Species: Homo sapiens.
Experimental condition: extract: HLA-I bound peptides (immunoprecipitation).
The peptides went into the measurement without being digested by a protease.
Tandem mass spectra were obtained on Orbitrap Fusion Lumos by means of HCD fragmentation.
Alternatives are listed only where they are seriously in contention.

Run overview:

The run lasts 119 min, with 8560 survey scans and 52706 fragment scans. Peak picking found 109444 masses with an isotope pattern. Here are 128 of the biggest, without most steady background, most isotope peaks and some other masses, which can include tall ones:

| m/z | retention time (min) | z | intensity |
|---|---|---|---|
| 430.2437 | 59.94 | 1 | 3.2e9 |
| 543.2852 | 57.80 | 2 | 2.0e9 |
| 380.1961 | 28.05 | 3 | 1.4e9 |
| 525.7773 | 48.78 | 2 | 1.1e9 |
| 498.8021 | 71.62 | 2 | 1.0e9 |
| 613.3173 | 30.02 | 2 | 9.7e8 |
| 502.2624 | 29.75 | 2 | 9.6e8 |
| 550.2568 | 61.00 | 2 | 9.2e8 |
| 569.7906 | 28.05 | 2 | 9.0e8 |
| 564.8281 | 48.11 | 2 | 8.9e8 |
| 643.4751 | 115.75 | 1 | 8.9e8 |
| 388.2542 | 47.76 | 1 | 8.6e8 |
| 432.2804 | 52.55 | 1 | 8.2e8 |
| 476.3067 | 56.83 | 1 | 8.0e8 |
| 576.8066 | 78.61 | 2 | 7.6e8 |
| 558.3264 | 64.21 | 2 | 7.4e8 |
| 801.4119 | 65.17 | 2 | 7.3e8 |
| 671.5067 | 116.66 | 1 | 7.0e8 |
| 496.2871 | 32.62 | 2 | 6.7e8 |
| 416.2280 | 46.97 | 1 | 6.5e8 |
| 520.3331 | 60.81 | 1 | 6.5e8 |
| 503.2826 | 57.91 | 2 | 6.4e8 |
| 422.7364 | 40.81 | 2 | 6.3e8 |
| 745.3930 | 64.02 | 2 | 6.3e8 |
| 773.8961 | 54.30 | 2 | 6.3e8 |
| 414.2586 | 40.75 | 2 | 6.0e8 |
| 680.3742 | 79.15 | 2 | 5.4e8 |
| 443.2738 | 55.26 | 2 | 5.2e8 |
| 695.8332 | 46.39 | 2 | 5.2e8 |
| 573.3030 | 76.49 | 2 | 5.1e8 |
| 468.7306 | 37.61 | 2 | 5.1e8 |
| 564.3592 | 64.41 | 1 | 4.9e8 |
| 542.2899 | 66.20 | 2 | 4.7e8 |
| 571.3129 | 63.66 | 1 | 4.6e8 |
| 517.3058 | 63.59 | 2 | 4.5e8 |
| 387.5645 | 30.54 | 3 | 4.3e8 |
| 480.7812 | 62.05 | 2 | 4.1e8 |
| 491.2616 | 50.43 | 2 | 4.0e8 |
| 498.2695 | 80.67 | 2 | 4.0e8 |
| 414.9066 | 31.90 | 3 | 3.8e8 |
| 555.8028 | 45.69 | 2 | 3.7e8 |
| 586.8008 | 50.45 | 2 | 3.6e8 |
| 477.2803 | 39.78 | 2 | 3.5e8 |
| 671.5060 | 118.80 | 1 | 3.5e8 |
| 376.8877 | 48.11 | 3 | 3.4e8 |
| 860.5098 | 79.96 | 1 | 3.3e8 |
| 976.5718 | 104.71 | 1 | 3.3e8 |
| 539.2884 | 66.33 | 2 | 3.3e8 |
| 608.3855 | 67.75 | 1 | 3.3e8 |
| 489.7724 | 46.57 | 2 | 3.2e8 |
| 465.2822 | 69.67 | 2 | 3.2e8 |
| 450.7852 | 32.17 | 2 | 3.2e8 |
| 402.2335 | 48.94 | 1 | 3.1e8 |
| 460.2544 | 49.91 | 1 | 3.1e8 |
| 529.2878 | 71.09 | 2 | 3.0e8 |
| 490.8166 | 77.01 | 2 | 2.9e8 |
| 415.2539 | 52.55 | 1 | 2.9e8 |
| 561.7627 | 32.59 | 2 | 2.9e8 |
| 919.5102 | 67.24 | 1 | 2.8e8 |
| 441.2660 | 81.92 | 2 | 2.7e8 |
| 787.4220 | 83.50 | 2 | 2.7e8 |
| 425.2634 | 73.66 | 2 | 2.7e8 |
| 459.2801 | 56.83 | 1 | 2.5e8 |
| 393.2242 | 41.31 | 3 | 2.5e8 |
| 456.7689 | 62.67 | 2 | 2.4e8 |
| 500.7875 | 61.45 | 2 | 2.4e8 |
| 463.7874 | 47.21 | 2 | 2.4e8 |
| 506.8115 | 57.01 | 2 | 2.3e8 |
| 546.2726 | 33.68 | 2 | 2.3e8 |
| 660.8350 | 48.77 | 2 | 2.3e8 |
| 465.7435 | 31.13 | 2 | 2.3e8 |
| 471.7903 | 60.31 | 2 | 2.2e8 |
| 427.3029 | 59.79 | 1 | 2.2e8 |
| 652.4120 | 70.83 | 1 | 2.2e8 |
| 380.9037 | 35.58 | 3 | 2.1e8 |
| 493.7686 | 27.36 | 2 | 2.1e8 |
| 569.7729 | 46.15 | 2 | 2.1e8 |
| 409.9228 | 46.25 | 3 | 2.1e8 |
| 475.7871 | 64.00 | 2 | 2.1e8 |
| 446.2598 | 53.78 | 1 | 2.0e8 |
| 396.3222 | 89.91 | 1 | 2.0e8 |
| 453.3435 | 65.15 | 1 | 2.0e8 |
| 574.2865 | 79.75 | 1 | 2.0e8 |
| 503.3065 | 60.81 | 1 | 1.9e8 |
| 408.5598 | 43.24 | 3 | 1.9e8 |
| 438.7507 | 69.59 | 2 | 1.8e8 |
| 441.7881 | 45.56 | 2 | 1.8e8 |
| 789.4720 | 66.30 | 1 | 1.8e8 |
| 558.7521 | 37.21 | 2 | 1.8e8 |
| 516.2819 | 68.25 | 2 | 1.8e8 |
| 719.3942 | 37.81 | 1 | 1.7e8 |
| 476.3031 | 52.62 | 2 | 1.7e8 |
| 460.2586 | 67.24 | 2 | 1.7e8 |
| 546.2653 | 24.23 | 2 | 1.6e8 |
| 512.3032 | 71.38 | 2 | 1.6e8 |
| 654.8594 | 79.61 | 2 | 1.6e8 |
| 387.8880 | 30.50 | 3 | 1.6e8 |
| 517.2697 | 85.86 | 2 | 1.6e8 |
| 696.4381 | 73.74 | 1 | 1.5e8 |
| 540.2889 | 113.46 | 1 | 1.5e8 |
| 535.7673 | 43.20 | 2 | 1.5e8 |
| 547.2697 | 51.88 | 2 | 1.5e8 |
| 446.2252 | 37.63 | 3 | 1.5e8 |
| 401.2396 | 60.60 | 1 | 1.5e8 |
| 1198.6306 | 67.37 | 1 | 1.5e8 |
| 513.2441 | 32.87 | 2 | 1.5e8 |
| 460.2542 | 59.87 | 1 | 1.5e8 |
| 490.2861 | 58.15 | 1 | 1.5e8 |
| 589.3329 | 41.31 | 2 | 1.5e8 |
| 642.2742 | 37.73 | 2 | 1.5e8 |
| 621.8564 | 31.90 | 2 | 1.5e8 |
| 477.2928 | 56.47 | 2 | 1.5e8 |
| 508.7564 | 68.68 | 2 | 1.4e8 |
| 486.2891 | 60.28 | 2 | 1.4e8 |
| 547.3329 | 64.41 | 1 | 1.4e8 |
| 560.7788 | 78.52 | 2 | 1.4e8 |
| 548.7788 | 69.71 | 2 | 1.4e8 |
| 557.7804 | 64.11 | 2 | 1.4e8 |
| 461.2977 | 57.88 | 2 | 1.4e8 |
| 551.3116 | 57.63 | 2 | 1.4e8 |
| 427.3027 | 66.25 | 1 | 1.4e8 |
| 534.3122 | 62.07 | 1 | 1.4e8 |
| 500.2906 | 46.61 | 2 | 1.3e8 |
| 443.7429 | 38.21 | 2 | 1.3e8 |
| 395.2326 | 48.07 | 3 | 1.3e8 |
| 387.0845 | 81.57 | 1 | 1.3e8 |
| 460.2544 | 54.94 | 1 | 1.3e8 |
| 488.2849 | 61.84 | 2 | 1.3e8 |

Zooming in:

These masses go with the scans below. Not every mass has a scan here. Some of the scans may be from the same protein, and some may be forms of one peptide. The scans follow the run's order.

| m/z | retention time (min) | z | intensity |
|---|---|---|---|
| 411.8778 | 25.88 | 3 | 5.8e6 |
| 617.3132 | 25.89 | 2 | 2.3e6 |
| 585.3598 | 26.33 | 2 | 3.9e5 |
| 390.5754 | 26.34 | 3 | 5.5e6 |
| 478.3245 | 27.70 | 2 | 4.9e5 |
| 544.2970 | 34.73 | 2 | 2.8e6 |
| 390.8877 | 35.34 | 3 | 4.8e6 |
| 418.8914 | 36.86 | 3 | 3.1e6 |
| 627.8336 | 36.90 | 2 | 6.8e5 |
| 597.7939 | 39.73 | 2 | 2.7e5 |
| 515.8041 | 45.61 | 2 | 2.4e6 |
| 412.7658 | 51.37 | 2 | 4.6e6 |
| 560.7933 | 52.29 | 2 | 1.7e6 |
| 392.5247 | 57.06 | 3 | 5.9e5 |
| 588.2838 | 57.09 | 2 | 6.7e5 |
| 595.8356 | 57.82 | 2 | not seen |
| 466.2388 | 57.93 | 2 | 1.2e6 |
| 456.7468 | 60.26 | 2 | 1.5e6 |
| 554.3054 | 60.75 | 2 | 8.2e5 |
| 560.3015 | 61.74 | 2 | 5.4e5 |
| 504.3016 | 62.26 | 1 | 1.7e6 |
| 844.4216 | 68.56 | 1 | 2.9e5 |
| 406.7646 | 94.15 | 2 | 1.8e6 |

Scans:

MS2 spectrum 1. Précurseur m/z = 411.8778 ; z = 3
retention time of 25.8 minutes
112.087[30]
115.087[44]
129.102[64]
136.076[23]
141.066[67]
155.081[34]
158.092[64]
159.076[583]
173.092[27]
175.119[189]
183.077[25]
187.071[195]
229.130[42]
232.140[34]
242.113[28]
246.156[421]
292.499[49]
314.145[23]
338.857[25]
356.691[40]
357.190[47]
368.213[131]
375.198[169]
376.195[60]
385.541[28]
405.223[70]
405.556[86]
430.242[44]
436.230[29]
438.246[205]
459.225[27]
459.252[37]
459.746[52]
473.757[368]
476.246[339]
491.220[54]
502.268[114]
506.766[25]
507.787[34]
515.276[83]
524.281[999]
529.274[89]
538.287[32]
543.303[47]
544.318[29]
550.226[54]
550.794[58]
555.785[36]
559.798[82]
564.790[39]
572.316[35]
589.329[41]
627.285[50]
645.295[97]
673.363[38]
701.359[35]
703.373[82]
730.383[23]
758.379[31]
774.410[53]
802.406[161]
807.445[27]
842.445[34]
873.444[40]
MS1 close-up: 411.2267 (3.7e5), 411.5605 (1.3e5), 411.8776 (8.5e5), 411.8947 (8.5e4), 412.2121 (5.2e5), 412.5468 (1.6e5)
Peptide call: DATSRNITEAR, probability 0.99
Source protein: TIMELESS-interacting protein (TIPIN, Q9BVW5)
Labelled peaks: 112.087 R-NH3 immonium, 155.081 internal AT-H2O, 158.092 y1-NH3, 159.076 a2, 173.092 internal AT, 175.119 y1, 187.071 b2, 229.130 y2-NH3, 246.156 y2, 314.145 b6-H2O++, 357.190 y3-H2O, 375.198 y3, 430.242 y7++, 459.225 y4-NH3, 473.757 y8++, 476.246 y4, 515.276 y9-H2O++, 524.281 y9++, 550.794 y10-H2O++, 559.798 y10++, 589.329 y5, 627.285 b6-H2O, 645.295 b6, 703.373 y6, 730.383 a7, 758.379 b7, 842.445 y7-NH3

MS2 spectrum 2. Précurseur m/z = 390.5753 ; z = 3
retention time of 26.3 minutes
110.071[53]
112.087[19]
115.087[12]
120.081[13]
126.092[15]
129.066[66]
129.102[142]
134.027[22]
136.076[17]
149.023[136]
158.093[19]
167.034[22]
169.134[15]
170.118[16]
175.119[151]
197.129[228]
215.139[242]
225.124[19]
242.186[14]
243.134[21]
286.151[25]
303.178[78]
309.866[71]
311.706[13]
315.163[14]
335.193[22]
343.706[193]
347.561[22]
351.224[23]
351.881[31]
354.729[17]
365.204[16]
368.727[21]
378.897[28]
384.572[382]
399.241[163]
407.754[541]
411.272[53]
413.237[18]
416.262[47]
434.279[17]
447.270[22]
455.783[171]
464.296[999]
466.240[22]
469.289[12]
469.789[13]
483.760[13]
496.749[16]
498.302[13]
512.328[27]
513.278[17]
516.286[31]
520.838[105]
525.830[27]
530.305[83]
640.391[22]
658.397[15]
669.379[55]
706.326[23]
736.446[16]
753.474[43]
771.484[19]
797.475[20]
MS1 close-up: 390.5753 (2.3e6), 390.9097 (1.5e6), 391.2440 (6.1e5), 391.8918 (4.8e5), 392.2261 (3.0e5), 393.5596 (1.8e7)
Peptide call: EILKRNIQR, probability 0.99
Source protein: cAMP-dependent protein kinase type I-beta regulatory subunit (PRKAR1B, P31321)
Labelled peaks: 112.087 R-NH3 immonium, 158.093 y1-NH3, 175.119 y1, 215.139 a2, 225.124 b2-H2O, 242.186 internal LK, 243.134 b2, 286.151 y2-NH3, 303.178 y2, 309.866 y7+++, 311.706 b5-H2O++, 335.193 y5-NH3++, 343.706 y5++, 347.561 y8+++, 368.727 b6-H2O++, 384.572 prec-H2O+++, 407.754 y6++, 416.262 y3, 455.783 y7-NH3++, 464.296 y7++, 498.302 b8++, 512.328 y8-NH3++, 513.278 y4-NH3, 520.838 y8++, 530.305 y4, 669.379 y5-NH3, 736.446 b6-H2O, 797.475 y6-NH3

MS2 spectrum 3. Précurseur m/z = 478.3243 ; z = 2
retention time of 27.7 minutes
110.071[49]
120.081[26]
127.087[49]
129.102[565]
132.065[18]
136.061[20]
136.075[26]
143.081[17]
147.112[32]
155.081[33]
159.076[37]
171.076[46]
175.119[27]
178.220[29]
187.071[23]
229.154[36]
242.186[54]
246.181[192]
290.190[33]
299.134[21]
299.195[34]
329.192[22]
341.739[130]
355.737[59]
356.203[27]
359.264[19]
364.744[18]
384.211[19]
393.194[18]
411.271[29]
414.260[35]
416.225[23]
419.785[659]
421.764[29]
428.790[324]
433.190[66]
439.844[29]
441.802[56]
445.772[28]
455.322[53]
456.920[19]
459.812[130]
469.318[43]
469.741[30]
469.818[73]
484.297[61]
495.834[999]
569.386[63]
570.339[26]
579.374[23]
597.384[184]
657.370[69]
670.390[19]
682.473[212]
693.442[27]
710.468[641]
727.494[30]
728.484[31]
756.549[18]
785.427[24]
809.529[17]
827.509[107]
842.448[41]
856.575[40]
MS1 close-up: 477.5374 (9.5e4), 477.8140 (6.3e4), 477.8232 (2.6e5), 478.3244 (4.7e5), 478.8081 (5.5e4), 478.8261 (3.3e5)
Peptide call: AQRKLLKV, probability 0.99
Source protein: INO80 complex subunit E (INO80E, Q8NBZ0)
Labelled peaks: 229.154 y2-NH3, 246.181 y2, 290.190 b5-H2O++, 299.195 b5++, 355.737 b6++, 356.203 b3, 359.264 y3, 411.271 b7-NH3++, 419.785 b7++, 455.322 y4-NH3, 469.318 prec-H2O++, 484.297 b4, 569.386 a5, 579.374 b5-H2O, 597.384 b5, 682.473 a6, 693.442 b6-NH3, 710.468 b6, 756.549 y6

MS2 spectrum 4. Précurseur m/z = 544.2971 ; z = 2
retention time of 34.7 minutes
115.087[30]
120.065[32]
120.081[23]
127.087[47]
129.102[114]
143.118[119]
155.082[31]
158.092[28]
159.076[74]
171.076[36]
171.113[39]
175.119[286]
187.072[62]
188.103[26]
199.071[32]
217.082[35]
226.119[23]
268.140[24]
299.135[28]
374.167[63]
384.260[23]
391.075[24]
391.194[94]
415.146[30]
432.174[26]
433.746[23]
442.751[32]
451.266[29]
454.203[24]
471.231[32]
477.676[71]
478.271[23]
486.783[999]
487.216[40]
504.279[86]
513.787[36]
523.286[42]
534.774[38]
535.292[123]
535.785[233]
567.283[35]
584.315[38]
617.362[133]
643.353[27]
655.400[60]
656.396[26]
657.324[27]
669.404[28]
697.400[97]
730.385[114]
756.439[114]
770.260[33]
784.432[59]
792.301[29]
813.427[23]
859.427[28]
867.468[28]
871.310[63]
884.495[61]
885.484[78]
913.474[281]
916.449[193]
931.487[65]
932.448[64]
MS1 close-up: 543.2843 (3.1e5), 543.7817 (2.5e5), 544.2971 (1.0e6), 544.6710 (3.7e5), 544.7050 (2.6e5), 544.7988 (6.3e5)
Peptide call: DAQRLISER, probability 0.99
Source protein: TIMELESS-interacting protein (TIPIN, Q9BVW5)
Labelled peaks: 158.092 y1-NH3, 159.076 a2, 175.119 y1, 187.072 b2, 199.071 internal SE-H2O, 217.082 internal SE, 374.167 y3-NH3, 391.194 y3, 442.751 y7-NH3++, 451.266 y7++, 454.203 b4-NH3, 471.231 b4, 478.271 y8-NH3++, 486.783 y8++, 504.279 y4, 535.292 prec-H2O++, 535.785 prec-NH3++, 567.283 b5-NH3, 584.315 b5, 617.362 y5, 669.404 a6, 697.400 b6, 756.439 y6-NH3, 784.432 b7, 884.495 y7-NH3, 885.484 a8, 913.474 b8

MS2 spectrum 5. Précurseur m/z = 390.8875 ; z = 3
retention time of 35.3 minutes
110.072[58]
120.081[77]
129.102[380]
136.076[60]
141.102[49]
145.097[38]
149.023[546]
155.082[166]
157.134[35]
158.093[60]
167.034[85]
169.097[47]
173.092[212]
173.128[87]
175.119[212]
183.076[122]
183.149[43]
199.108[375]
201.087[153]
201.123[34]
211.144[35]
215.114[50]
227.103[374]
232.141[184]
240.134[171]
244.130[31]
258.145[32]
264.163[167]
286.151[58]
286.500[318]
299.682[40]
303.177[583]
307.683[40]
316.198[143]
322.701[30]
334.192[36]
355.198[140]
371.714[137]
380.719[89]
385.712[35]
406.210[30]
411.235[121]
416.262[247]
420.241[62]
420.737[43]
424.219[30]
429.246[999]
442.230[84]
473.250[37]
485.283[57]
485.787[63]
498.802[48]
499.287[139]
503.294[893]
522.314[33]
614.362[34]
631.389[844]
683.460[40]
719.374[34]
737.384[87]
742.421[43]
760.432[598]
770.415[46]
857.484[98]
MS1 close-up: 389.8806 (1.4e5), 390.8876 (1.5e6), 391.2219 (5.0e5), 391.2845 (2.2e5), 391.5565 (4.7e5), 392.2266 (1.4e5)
Peptide call: EALPEKSLAGR, probability 0.99
Source protein: T-complex protein 11-like protein 2 (TCP11L2, Q8N4U5)
Labelled peaks: 158.093 y1-NH3, 173.092 a2, 173.128 internal SL-CO, 175.119 y1, 183.076 b2-H2O, 183.149 internal LP-CO, 199.108 internal PE-CO, 201.087 b2, 201.123 internal SL, 211.144 internal LP, 215.114 y2-NH3, 227.103 internal PE, 232.141 y2, 240.134 internal EK-H2O, 258.145 internal EK, 286.151 y3-NH3, 286.500 y8+++, 303.177 y3, 307.683 y6-NH3++, 316.198 y6++, 355.198 internal PEK, 371.714 y7-H2O++, 380.719 y7++, 416.262 y4, 420.241 y8-H2O++, 420.737 y8-NH3++, 429.246 y8++, 442.230 internal PEKS, 485.283 y5-H2O, 485.787 y9++, 503.294 y5, 614.362 y6-NH3, 631.389 y6, 737.384 b7-H2O, 742.421 y7-H2O, 760.432 y7, 857.484 y8

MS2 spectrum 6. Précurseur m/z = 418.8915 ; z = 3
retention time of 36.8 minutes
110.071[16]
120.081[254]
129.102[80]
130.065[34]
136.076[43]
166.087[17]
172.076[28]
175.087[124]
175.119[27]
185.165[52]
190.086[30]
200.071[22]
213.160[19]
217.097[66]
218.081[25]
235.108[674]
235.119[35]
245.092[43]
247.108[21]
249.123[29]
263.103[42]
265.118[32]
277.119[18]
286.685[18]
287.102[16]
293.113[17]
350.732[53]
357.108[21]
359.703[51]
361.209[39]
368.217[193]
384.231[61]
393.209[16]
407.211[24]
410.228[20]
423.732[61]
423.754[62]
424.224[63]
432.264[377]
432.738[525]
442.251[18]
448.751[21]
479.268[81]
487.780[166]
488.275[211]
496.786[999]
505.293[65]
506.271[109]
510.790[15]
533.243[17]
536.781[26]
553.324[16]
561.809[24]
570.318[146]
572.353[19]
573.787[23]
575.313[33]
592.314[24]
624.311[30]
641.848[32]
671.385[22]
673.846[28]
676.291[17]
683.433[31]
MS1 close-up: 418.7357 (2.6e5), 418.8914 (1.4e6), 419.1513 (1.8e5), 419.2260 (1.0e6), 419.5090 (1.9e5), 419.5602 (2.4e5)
Peptide call: DFEYIRRQK, probability 0.95
Source protein: Adipocyte enhancer-binding protein 1 (AEBP1, Q8IUX7)
Labelled peaks: 120.081 F immonium, 129.102 y1-H2O, 136.076 Y immonium, 235.108 a2, 245.092 b2-H2O, 249.123 internal FE-CO, 263.103 b2, 265.118 internal EY-CO, 277.119 internal FE, 293.113 internal EY, 350.732 y5++, 423.754 y6-NH3++, 432.264 y6++, 487.780 y7-H2O++, 488.275 y7-NH3++, 496.786 y7++, 561.809 y8-NH3++, 570.318 y8++, 683.433 y5-NH3

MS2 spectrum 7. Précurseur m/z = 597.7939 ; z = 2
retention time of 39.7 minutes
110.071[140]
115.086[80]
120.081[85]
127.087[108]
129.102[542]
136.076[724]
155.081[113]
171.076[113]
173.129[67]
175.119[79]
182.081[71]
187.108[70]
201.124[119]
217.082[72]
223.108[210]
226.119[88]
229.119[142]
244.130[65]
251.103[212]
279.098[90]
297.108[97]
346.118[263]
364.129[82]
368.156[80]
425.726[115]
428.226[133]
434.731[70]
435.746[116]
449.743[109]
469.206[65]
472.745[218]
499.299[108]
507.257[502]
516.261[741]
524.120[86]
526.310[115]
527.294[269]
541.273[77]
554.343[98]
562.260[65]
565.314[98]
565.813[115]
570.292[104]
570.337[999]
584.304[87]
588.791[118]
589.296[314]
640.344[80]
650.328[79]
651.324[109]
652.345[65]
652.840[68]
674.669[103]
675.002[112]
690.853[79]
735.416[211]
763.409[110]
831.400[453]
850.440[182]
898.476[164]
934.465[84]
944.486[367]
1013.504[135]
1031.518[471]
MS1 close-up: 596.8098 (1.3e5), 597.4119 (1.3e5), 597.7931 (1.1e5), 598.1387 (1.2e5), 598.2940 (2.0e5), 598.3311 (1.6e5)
Peptide call: YSISRKYDY, probability 0.99
Source protein: Small integral membrane protein 19 (SMIM19, Q96E16)
Labelled peaks: 136.076 Y immonium, 173.129 internal SI-CO, 182.081 y1, 201.124 internal SI, 223.108 a2, 251.103 b2, 279.098 y2-H2O, 297.108 y2, 449.743 b7++, 472.745 y7++, 507.257 b8++, 516.261 y8++, 588.791 prec-H2O++, 735.416 b6, 831.400 y6, 898.476 b7, 944.486 y7, 1013.504 b8, 1031.518 y8

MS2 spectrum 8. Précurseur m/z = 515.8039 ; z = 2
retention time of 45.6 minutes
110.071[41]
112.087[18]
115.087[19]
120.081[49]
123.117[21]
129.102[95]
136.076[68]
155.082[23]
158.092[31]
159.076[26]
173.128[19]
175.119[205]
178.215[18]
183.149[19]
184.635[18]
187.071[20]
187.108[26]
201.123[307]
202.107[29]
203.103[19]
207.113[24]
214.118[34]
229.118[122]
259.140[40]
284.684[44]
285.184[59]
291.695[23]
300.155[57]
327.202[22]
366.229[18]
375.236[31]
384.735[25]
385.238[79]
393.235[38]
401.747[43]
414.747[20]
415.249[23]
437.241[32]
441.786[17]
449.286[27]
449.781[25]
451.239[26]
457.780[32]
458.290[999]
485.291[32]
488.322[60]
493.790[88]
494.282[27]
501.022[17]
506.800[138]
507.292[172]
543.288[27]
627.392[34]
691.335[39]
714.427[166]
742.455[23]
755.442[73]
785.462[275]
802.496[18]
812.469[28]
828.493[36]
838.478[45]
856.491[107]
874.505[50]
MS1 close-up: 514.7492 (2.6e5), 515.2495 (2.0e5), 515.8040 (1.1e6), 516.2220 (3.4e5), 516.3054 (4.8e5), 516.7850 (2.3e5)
Peptide call: DLASRLVTR, probability 0.99
Source protein: Leucyl-cystinyl aminopeptidase (LNPEP, Q9UIQ6)
Labelled peaks: 112.087 R-NH3 immonium, 158.092 y1-NH3, 159.076 internal AS, 175.119 y1, 201.123 a2, 229.118 b2, 259.140 y2-NH3, 300.155 b3, 366.229 y6++, 375.236 y3, 393.235 y7-NH3++, 401.747 y7++, 449.286 y8-H2O++, 449.781 y8-NH3++, 458.290 y8++, 488.322 y4, 506.800 prec-H2O++, 507.292 prec-NH3++, 543.288 b5, 627.392 y5-NH3, 714.427 y6-NH3, 755.442 b7, 785.462 y7-NH3, 802.496 y7, 828.493 a8, 838.478 b8-H2O, 856.491 b8

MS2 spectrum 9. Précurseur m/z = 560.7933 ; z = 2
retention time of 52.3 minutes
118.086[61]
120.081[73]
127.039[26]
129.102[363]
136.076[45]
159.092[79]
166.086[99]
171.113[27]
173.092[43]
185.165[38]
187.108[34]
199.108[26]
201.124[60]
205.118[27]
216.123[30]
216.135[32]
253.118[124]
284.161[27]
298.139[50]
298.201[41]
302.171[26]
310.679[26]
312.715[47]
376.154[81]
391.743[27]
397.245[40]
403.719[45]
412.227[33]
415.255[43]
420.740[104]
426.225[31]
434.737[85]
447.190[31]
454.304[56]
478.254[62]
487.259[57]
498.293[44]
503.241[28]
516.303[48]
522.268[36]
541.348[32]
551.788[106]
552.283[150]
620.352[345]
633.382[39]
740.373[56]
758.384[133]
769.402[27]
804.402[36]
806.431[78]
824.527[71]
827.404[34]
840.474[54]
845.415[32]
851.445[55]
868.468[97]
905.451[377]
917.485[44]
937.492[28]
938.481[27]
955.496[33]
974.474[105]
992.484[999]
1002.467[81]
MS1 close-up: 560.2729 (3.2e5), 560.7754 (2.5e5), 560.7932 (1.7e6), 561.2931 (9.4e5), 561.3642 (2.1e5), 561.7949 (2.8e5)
Peptide call: KSFSRYVSF, probability 0.99
Source protein: Zinc finger protein 417 (ZNF417, Q8TAU3) (or a close relative)
Labelled peaks: 120.081 F immonium, 136.076 Y immonium, 166.086 y1, 187.108 internal VS, 199.108 b2-NH3, 216.135 b2, 253.118 y2, 426.225 b7-NH3++, 434.737 b7++, 478.254 b8++, 551.788 prec-H2O++, 552.283 prec-NH3++, 740.373 y6-H2O, 758.384 y6, 769.402 b6, 840.474 a7, 851.445 b7-NH3, 868.468 b7, 905.451 y7, 937.492 b8-H2O, 938.481 b8-NH3, 955.496 b8, 974.474 y8-H2O, 992.484 y8

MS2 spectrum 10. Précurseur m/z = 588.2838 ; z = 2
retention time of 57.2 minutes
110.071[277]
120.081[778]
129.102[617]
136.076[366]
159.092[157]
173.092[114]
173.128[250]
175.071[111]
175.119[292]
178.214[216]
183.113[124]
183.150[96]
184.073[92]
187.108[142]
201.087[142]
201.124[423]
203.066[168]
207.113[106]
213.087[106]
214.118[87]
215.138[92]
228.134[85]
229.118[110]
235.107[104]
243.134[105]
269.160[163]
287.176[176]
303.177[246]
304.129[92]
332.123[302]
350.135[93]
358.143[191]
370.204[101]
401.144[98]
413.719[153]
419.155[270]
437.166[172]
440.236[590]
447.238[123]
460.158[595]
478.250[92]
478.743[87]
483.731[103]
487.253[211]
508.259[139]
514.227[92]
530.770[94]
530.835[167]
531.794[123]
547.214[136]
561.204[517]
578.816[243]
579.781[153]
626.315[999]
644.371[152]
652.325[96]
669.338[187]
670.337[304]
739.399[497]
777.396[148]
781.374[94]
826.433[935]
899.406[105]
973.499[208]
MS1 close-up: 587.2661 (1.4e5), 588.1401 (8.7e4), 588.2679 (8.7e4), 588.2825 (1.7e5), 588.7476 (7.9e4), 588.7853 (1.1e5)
Peptide call: DSFSLWHQR, probability 0.99
Source protein: Cell cycle control protein 50B (TMEM30B, Q3MIR4)
Labelled peaks: 110.071 H immonium, 120.081 F immonium, 159.092 W immonium, 173.128 internal SL-CO, 175.071 a2, 175.119 y1, 183.113 internal SL-H2O, 201.124 internal SL, 203.066 b2, 207.113 internal SF-CO, 235.107 internal SF, 303.177 y2, 332.123 b3-H2O, 350.135 b3, 370.204 y5++, 413.719 y6++, 419.155 b4-H2O, 437.166 b4, 440.236 y3, 478.250 y7-H2O++, 478.743 y7-NH3++, 487.253 y7++, 530.770 y8++, 626.315 y4, 739.399 y5, 826.433 y6, 973.499 y7

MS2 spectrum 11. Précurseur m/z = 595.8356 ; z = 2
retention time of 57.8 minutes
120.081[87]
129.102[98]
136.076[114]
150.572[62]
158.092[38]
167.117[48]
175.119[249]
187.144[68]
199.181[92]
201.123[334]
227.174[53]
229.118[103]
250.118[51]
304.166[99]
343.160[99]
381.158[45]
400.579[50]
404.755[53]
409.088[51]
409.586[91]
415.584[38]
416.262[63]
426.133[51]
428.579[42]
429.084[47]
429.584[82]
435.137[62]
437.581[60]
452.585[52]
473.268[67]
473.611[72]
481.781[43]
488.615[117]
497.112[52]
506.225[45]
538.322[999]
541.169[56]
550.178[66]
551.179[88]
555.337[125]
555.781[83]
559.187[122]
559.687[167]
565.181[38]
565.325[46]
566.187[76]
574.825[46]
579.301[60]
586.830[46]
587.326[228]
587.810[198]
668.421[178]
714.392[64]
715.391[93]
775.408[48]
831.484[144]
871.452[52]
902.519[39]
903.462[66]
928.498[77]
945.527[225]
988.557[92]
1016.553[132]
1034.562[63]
Peptide call: DLNYLRQLR, probability 0.98
Source protein: Deaminated glutathione amidase (NIT1, Q86X76)
Labelled peaks: 136.076 Y immonium, 158.092 y1-NH3, 175.119 y1, 201.123 a2, 229.118 b2, 343.160 b3, 416.262 y3, 473.268 y7-NH3++, 481.781 y7++, 506.225 b4, 538.322 y8++, 555.337 y4-NH3, 586.830 prec-H2O++, 587.326 prec-NH3++, 668.421 y5-NH3, 775.408 b6, 831.484 y6-NH3, 903.462 b7, 945.527 y7-NH3, 988.557 a8, 1016.553 b8

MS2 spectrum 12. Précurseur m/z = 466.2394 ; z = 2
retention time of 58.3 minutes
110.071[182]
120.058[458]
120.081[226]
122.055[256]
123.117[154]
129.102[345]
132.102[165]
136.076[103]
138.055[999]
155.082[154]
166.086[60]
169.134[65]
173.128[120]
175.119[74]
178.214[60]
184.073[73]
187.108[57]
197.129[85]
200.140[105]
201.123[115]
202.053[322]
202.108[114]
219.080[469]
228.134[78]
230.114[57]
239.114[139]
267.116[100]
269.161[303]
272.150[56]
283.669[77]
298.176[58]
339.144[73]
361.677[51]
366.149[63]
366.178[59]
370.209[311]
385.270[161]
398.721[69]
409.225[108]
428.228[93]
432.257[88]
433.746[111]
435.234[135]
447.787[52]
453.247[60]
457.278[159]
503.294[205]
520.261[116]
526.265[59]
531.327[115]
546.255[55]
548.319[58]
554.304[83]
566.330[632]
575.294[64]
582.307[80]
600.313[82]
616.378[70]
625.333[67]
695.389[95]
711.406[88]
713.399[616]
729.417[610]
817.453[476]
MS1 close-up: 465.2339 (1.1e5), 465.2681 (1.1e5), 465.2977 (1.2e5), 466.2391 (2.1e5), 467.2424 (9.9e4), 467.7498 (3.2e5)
Peptide call: AM[Oxidation]FPVTHI, probability 0.99
Source protein: cAMP-dependent protein kinase type I-beta regulatory subunit (PRKAR1B, P31321)
Labelled peaks: 110.071 H immonium, 120.081 F immonium, 132.102 y1, 155.082 b2-CH4SO, 219.080 b2, 269.161 y2, 283.669 y5++, 298.176 internal PVT, 366.149 b3, 370.209 y3, 435.234 internal PVTH, 548.319 y5-H2O, 566.330 y5, 695.389 y6-H2O, 713.399 y6

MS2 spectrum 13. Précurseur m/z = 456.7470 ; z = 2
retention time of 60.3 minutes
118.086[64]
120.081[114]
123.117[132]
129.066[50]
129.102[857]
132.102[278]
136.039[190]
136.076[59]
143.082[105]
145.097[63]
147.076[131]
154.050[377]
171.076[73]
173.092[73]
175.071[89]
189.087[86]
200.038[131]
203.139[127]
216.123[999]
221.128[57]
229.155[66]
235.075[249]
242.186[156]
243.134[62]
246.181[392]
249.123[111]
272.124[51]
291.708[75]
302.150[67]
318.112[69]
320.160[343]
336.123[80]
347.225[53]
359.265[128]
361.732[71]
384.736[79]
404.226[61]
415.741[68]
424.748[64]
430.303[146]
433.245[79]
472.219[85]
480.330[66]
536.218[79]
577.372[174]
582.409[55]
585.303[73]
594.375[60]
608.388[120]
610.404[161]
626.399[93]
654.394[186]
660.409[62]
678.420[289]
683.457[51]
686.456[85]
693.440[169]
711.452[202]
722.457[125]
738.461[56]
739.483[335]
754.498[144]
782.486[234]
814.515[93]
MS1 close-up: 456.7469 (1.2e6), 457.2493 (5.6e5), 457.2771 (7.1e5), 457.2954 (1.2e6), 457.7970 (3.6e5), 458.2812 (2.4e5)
Peptide call: SM[Oxidation]TFALKV, probability 0.99
Source protein: ATP-binding cassette sub-family C member 5 (ABCC5, O15440)
Labelled peaks: 118.086 y1, 120.081 F immonium, 171.076 b2-CH4SO, 229.155 y2-NH3, 235.075 b2, 246.181 y2, 272.124 b3-CH4SO, 302.150 internal TFA-H2O, 318.112 b3-H2O, 320.160 internal TFA, 336.123 b3, 359.265 y3, 404.226 y7-H2O++, 424.748 prec-CH4SO++, 430.303 y4, 433.245 internal TFAL, 536.218 b5-H2O, 577.372 y5, 660.409 y6-H2O, 678.420 y6

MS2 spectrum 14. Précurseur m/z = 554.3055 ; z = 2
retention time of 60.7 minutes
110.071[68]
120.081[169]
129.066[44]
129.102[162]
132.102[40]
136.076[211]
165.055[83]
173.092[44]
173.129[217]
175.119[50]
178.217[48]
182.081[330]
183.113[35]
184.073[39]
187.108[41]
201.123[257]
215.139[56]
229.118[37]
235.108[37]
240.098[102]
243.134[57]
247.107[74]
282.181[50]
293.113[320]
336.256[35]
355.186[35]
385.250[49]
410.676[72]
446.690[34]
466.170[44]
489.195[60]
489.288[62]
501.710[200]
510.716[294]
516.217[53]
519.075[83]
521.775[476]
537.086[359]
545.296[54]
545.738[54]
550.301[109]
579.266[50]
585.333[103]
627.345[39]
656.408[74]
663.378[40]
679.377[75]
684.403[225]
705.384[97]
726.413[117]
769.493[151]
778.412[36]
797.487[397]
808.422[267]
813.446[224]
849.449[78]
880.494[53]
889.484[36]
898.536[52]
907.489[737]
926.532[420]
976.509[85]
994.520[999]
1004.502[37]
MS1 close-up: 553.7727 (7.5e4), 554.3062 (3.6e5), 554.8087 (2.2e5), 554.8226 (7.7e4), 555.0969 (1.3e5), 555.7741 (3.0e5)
Peptide call: ISVERVIEY, probability 0.99
Source protein: ATP-binding cassette sub-family C member 4 (ABCC4, O15439)
Labelled peaks: 136.076 Y immonium, 173.129 a2, 182.081 y1, 183.113 b2-H2O, 187.108 internal SV, 201.123 b2, 215.139 internal IE-CO, 229.118 internal VE, 243.134 internal IE, 282.181 b3-H2O, 293.113 y2-H2O, 545.296 prec-H2O++, 585.333 b5, 656.408 a6, 679.377 y5, 684.403 b6, 769.493 a7, 797.487 b7, 808.422 y6, 889.484 y7-H2O, 898.536 a8, 907.489 y7, 926.532 b8, 976.509 y8-H2O, 994.520 y8

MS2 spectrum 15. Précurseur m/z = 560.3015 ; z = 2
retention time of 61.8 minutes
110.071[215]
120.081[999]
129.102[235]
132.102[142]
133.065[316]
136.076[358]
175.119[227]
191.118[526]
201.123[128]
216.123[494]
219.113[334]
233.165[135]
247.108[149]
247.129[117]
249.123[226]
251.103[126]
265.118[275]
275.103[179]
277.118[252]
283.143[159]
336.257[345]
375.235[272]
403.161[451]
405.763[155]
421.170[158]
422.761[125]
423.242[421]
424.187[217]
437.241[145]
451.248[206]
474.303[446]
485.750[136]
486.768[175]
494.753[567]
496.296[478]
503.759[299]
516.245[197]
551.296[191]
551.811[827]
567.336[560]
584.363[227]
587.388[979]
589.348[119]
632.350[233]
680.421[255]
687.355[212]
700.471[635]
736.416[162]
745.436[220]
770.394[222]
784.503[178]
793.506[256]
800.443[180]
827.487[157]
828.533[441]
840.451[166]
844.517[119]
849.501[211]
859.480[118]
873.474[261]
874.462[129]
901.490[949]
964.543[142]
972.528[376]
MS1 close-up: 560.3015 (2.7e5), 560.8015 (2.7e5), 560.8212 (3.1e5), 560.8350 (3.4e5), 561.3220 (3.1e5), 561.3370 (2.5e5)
Peptide call: FATIRFHDL, probability 0.99
Source protein: Signal transducer and activator of transcription 1-alpha/beta (STAT1, P42224)
Labelled peaks: 110.071 H immonium, 120.081 F immonium, 132.102 y1, 191.118 a2, 219.113 b2, 247.129 y2, 437.241 b7++, 451.248 y7++, 485.750 b8-H2O++, 486.768 y8++, 494.753 b8++, 551.296 prec-H2O++, 589.348 b5, 687.355 y5, 736.416 b6, 800.443 y6, 873.474 b7, 901.490 y7, 972.528 y8
Looks chimeric with: EYQILVVTR (2+), giving 175.119 y1, 375.235 y3, 421.170 b3, 474.303 y4, 587.388 y5, 700.471 y6, 828.533 y7

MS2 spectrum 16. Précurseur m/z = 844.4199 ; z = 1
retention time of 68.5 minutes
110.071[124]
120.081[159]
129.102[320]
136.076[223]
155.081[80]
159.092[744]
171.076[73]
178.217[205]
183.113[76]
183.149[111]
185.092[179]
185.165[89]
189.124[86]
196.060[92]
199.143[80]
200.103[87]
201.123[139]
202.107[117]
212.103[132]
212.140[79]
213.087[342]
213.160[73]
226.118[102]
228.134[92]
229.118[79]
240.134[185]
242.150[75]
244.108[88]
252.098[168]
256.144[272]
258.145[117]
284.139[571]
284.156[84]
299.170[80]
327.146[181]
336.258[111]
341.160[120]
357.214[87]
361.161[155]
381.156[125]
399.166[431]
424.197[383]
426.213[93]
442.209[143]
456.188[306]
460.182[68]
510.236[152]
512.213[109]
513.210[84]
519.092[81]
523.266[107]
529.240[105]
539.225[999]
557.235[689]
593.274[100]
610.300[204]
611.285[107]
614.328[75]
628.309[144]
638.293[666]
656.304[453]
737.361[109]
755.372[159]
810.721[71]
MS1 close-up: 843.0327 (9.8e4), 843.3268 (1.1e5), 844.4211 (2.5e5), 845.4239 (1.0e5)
Peptide call: DPWGTVVA, probability 0.95
Source protein: Deaminated glutathione amidase (NIT1, Q86X76)
Labelled peaks: 159.092 W immonium, 183.113 internal TV-H2O, 185.092 a2, 189.124 y2, 199.143 internal VV, 201.123 internal TV, 213.087 b2, 240.134 internal GTV-H2O, 244.108 internal WG, 256.144 internal PW-CO, 258.145 internal GTV, 284.139 internal PW, 341.160 internal PWG, 357.214 internal GTVV, 399.166 b3, 442.209 internal PWGT, 456.188 b4, 529.240 a5, 539.225 b5-H2O, 557.235 b5, 614.328 y6-H2O, 628.309 a6, 638.293 b6-H2O, 656.304 b6, 737.361 b7-H2O, 755.372 b7

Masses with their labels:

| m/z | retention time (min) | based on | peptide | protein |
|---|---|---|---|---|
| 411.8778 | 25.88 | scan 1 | DATSRNITEAR | TIPIN |
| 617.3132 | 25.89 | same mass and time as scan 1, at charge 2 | DATSRNITEAR | TIPIN |
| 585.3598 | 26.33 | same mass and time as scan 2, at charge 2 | EILKRNIQR | PRKAR1B |
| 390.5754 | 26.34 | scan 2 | EILKRNIQR | PRKAR1B |
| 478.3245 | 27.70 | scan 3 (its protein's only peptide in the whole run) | AQRKLLKV | INO80E (rests on one peptide) |
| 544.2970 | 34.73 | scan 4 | DAQRLISER | TIPIN |
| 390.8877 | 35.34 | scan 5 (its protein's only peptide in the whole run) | EALPEKSLAGR | TCP11L2 (rests on one peptide) |
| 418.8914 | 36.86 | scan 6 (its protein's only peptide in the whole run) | DFEYIRRQK | AEBP1 (rests on one peptide) |
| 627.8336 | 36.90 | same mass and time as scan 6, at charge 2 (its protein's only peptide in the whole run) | DFEYIRRQK | AEBP1 (rests on one peptide) |
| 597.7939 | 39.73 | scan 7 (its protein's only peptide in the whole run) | YSISRKYDY | SMIM19 (rests on one peptide) |
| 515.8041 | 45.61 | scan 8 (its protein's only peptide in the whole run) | DLASRLVTR | LNPEP (rests on one peptide) |
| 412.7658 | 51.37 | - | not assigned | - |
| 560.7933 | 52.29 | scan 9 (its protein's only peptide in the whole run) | KSFSRYVSF | ZNF417 (or a close relative) (rests on one peptide) |
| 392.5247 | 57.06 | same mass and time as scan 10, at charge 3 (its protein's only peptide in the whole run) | DSFSLWHQR | TMEM30B (rests on one peptide) |
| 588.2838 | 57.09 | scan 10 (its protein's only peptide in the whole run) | DSFSLWHQR | TMEM30B (rests on one peptide) |
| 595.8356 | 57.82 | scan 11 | DLNYLRQLR | NIT1 |
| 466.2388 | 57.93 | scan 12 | AM[Oxidation]FPVTHI | PRKAR1B |
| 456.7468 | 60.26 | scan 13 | SM[Oxidation]TFALKV | ABCC5 |
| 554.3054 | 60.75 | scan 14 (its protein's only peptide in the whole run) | ISVERVIEY | ABCC4 (rests on one peptide) |
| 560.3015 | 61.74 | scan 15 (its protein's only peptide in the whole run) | FATIRFHDL | STAT1 (rests on one peptide) |
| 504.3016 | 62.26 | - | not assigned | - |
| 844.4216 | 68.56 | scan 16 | DPWGTVVA | NIT1 |
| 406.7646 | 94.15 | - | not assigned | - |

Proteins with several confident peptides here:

- Scans 1 and 4: 2 peptides of TIMELESS-interacting protein (TIPIN, Q9BVW5). These scans cover residues 68-76 and 291-301 of its 301 residues.
- Scans 2 and 12: 2 peptides of cAMP-dependent protein kinase type I-beta regulatory subunit (PRKAR1B, P31321). These scans cover residues 152-159 and 364-372 of its 381 residues.
- Scans 11 and 16: 2 peptides of Deaminated glutathione amidase (NIT1, Q86X76). These scans cover residues 276-283 and 297-305 of its 327 residues.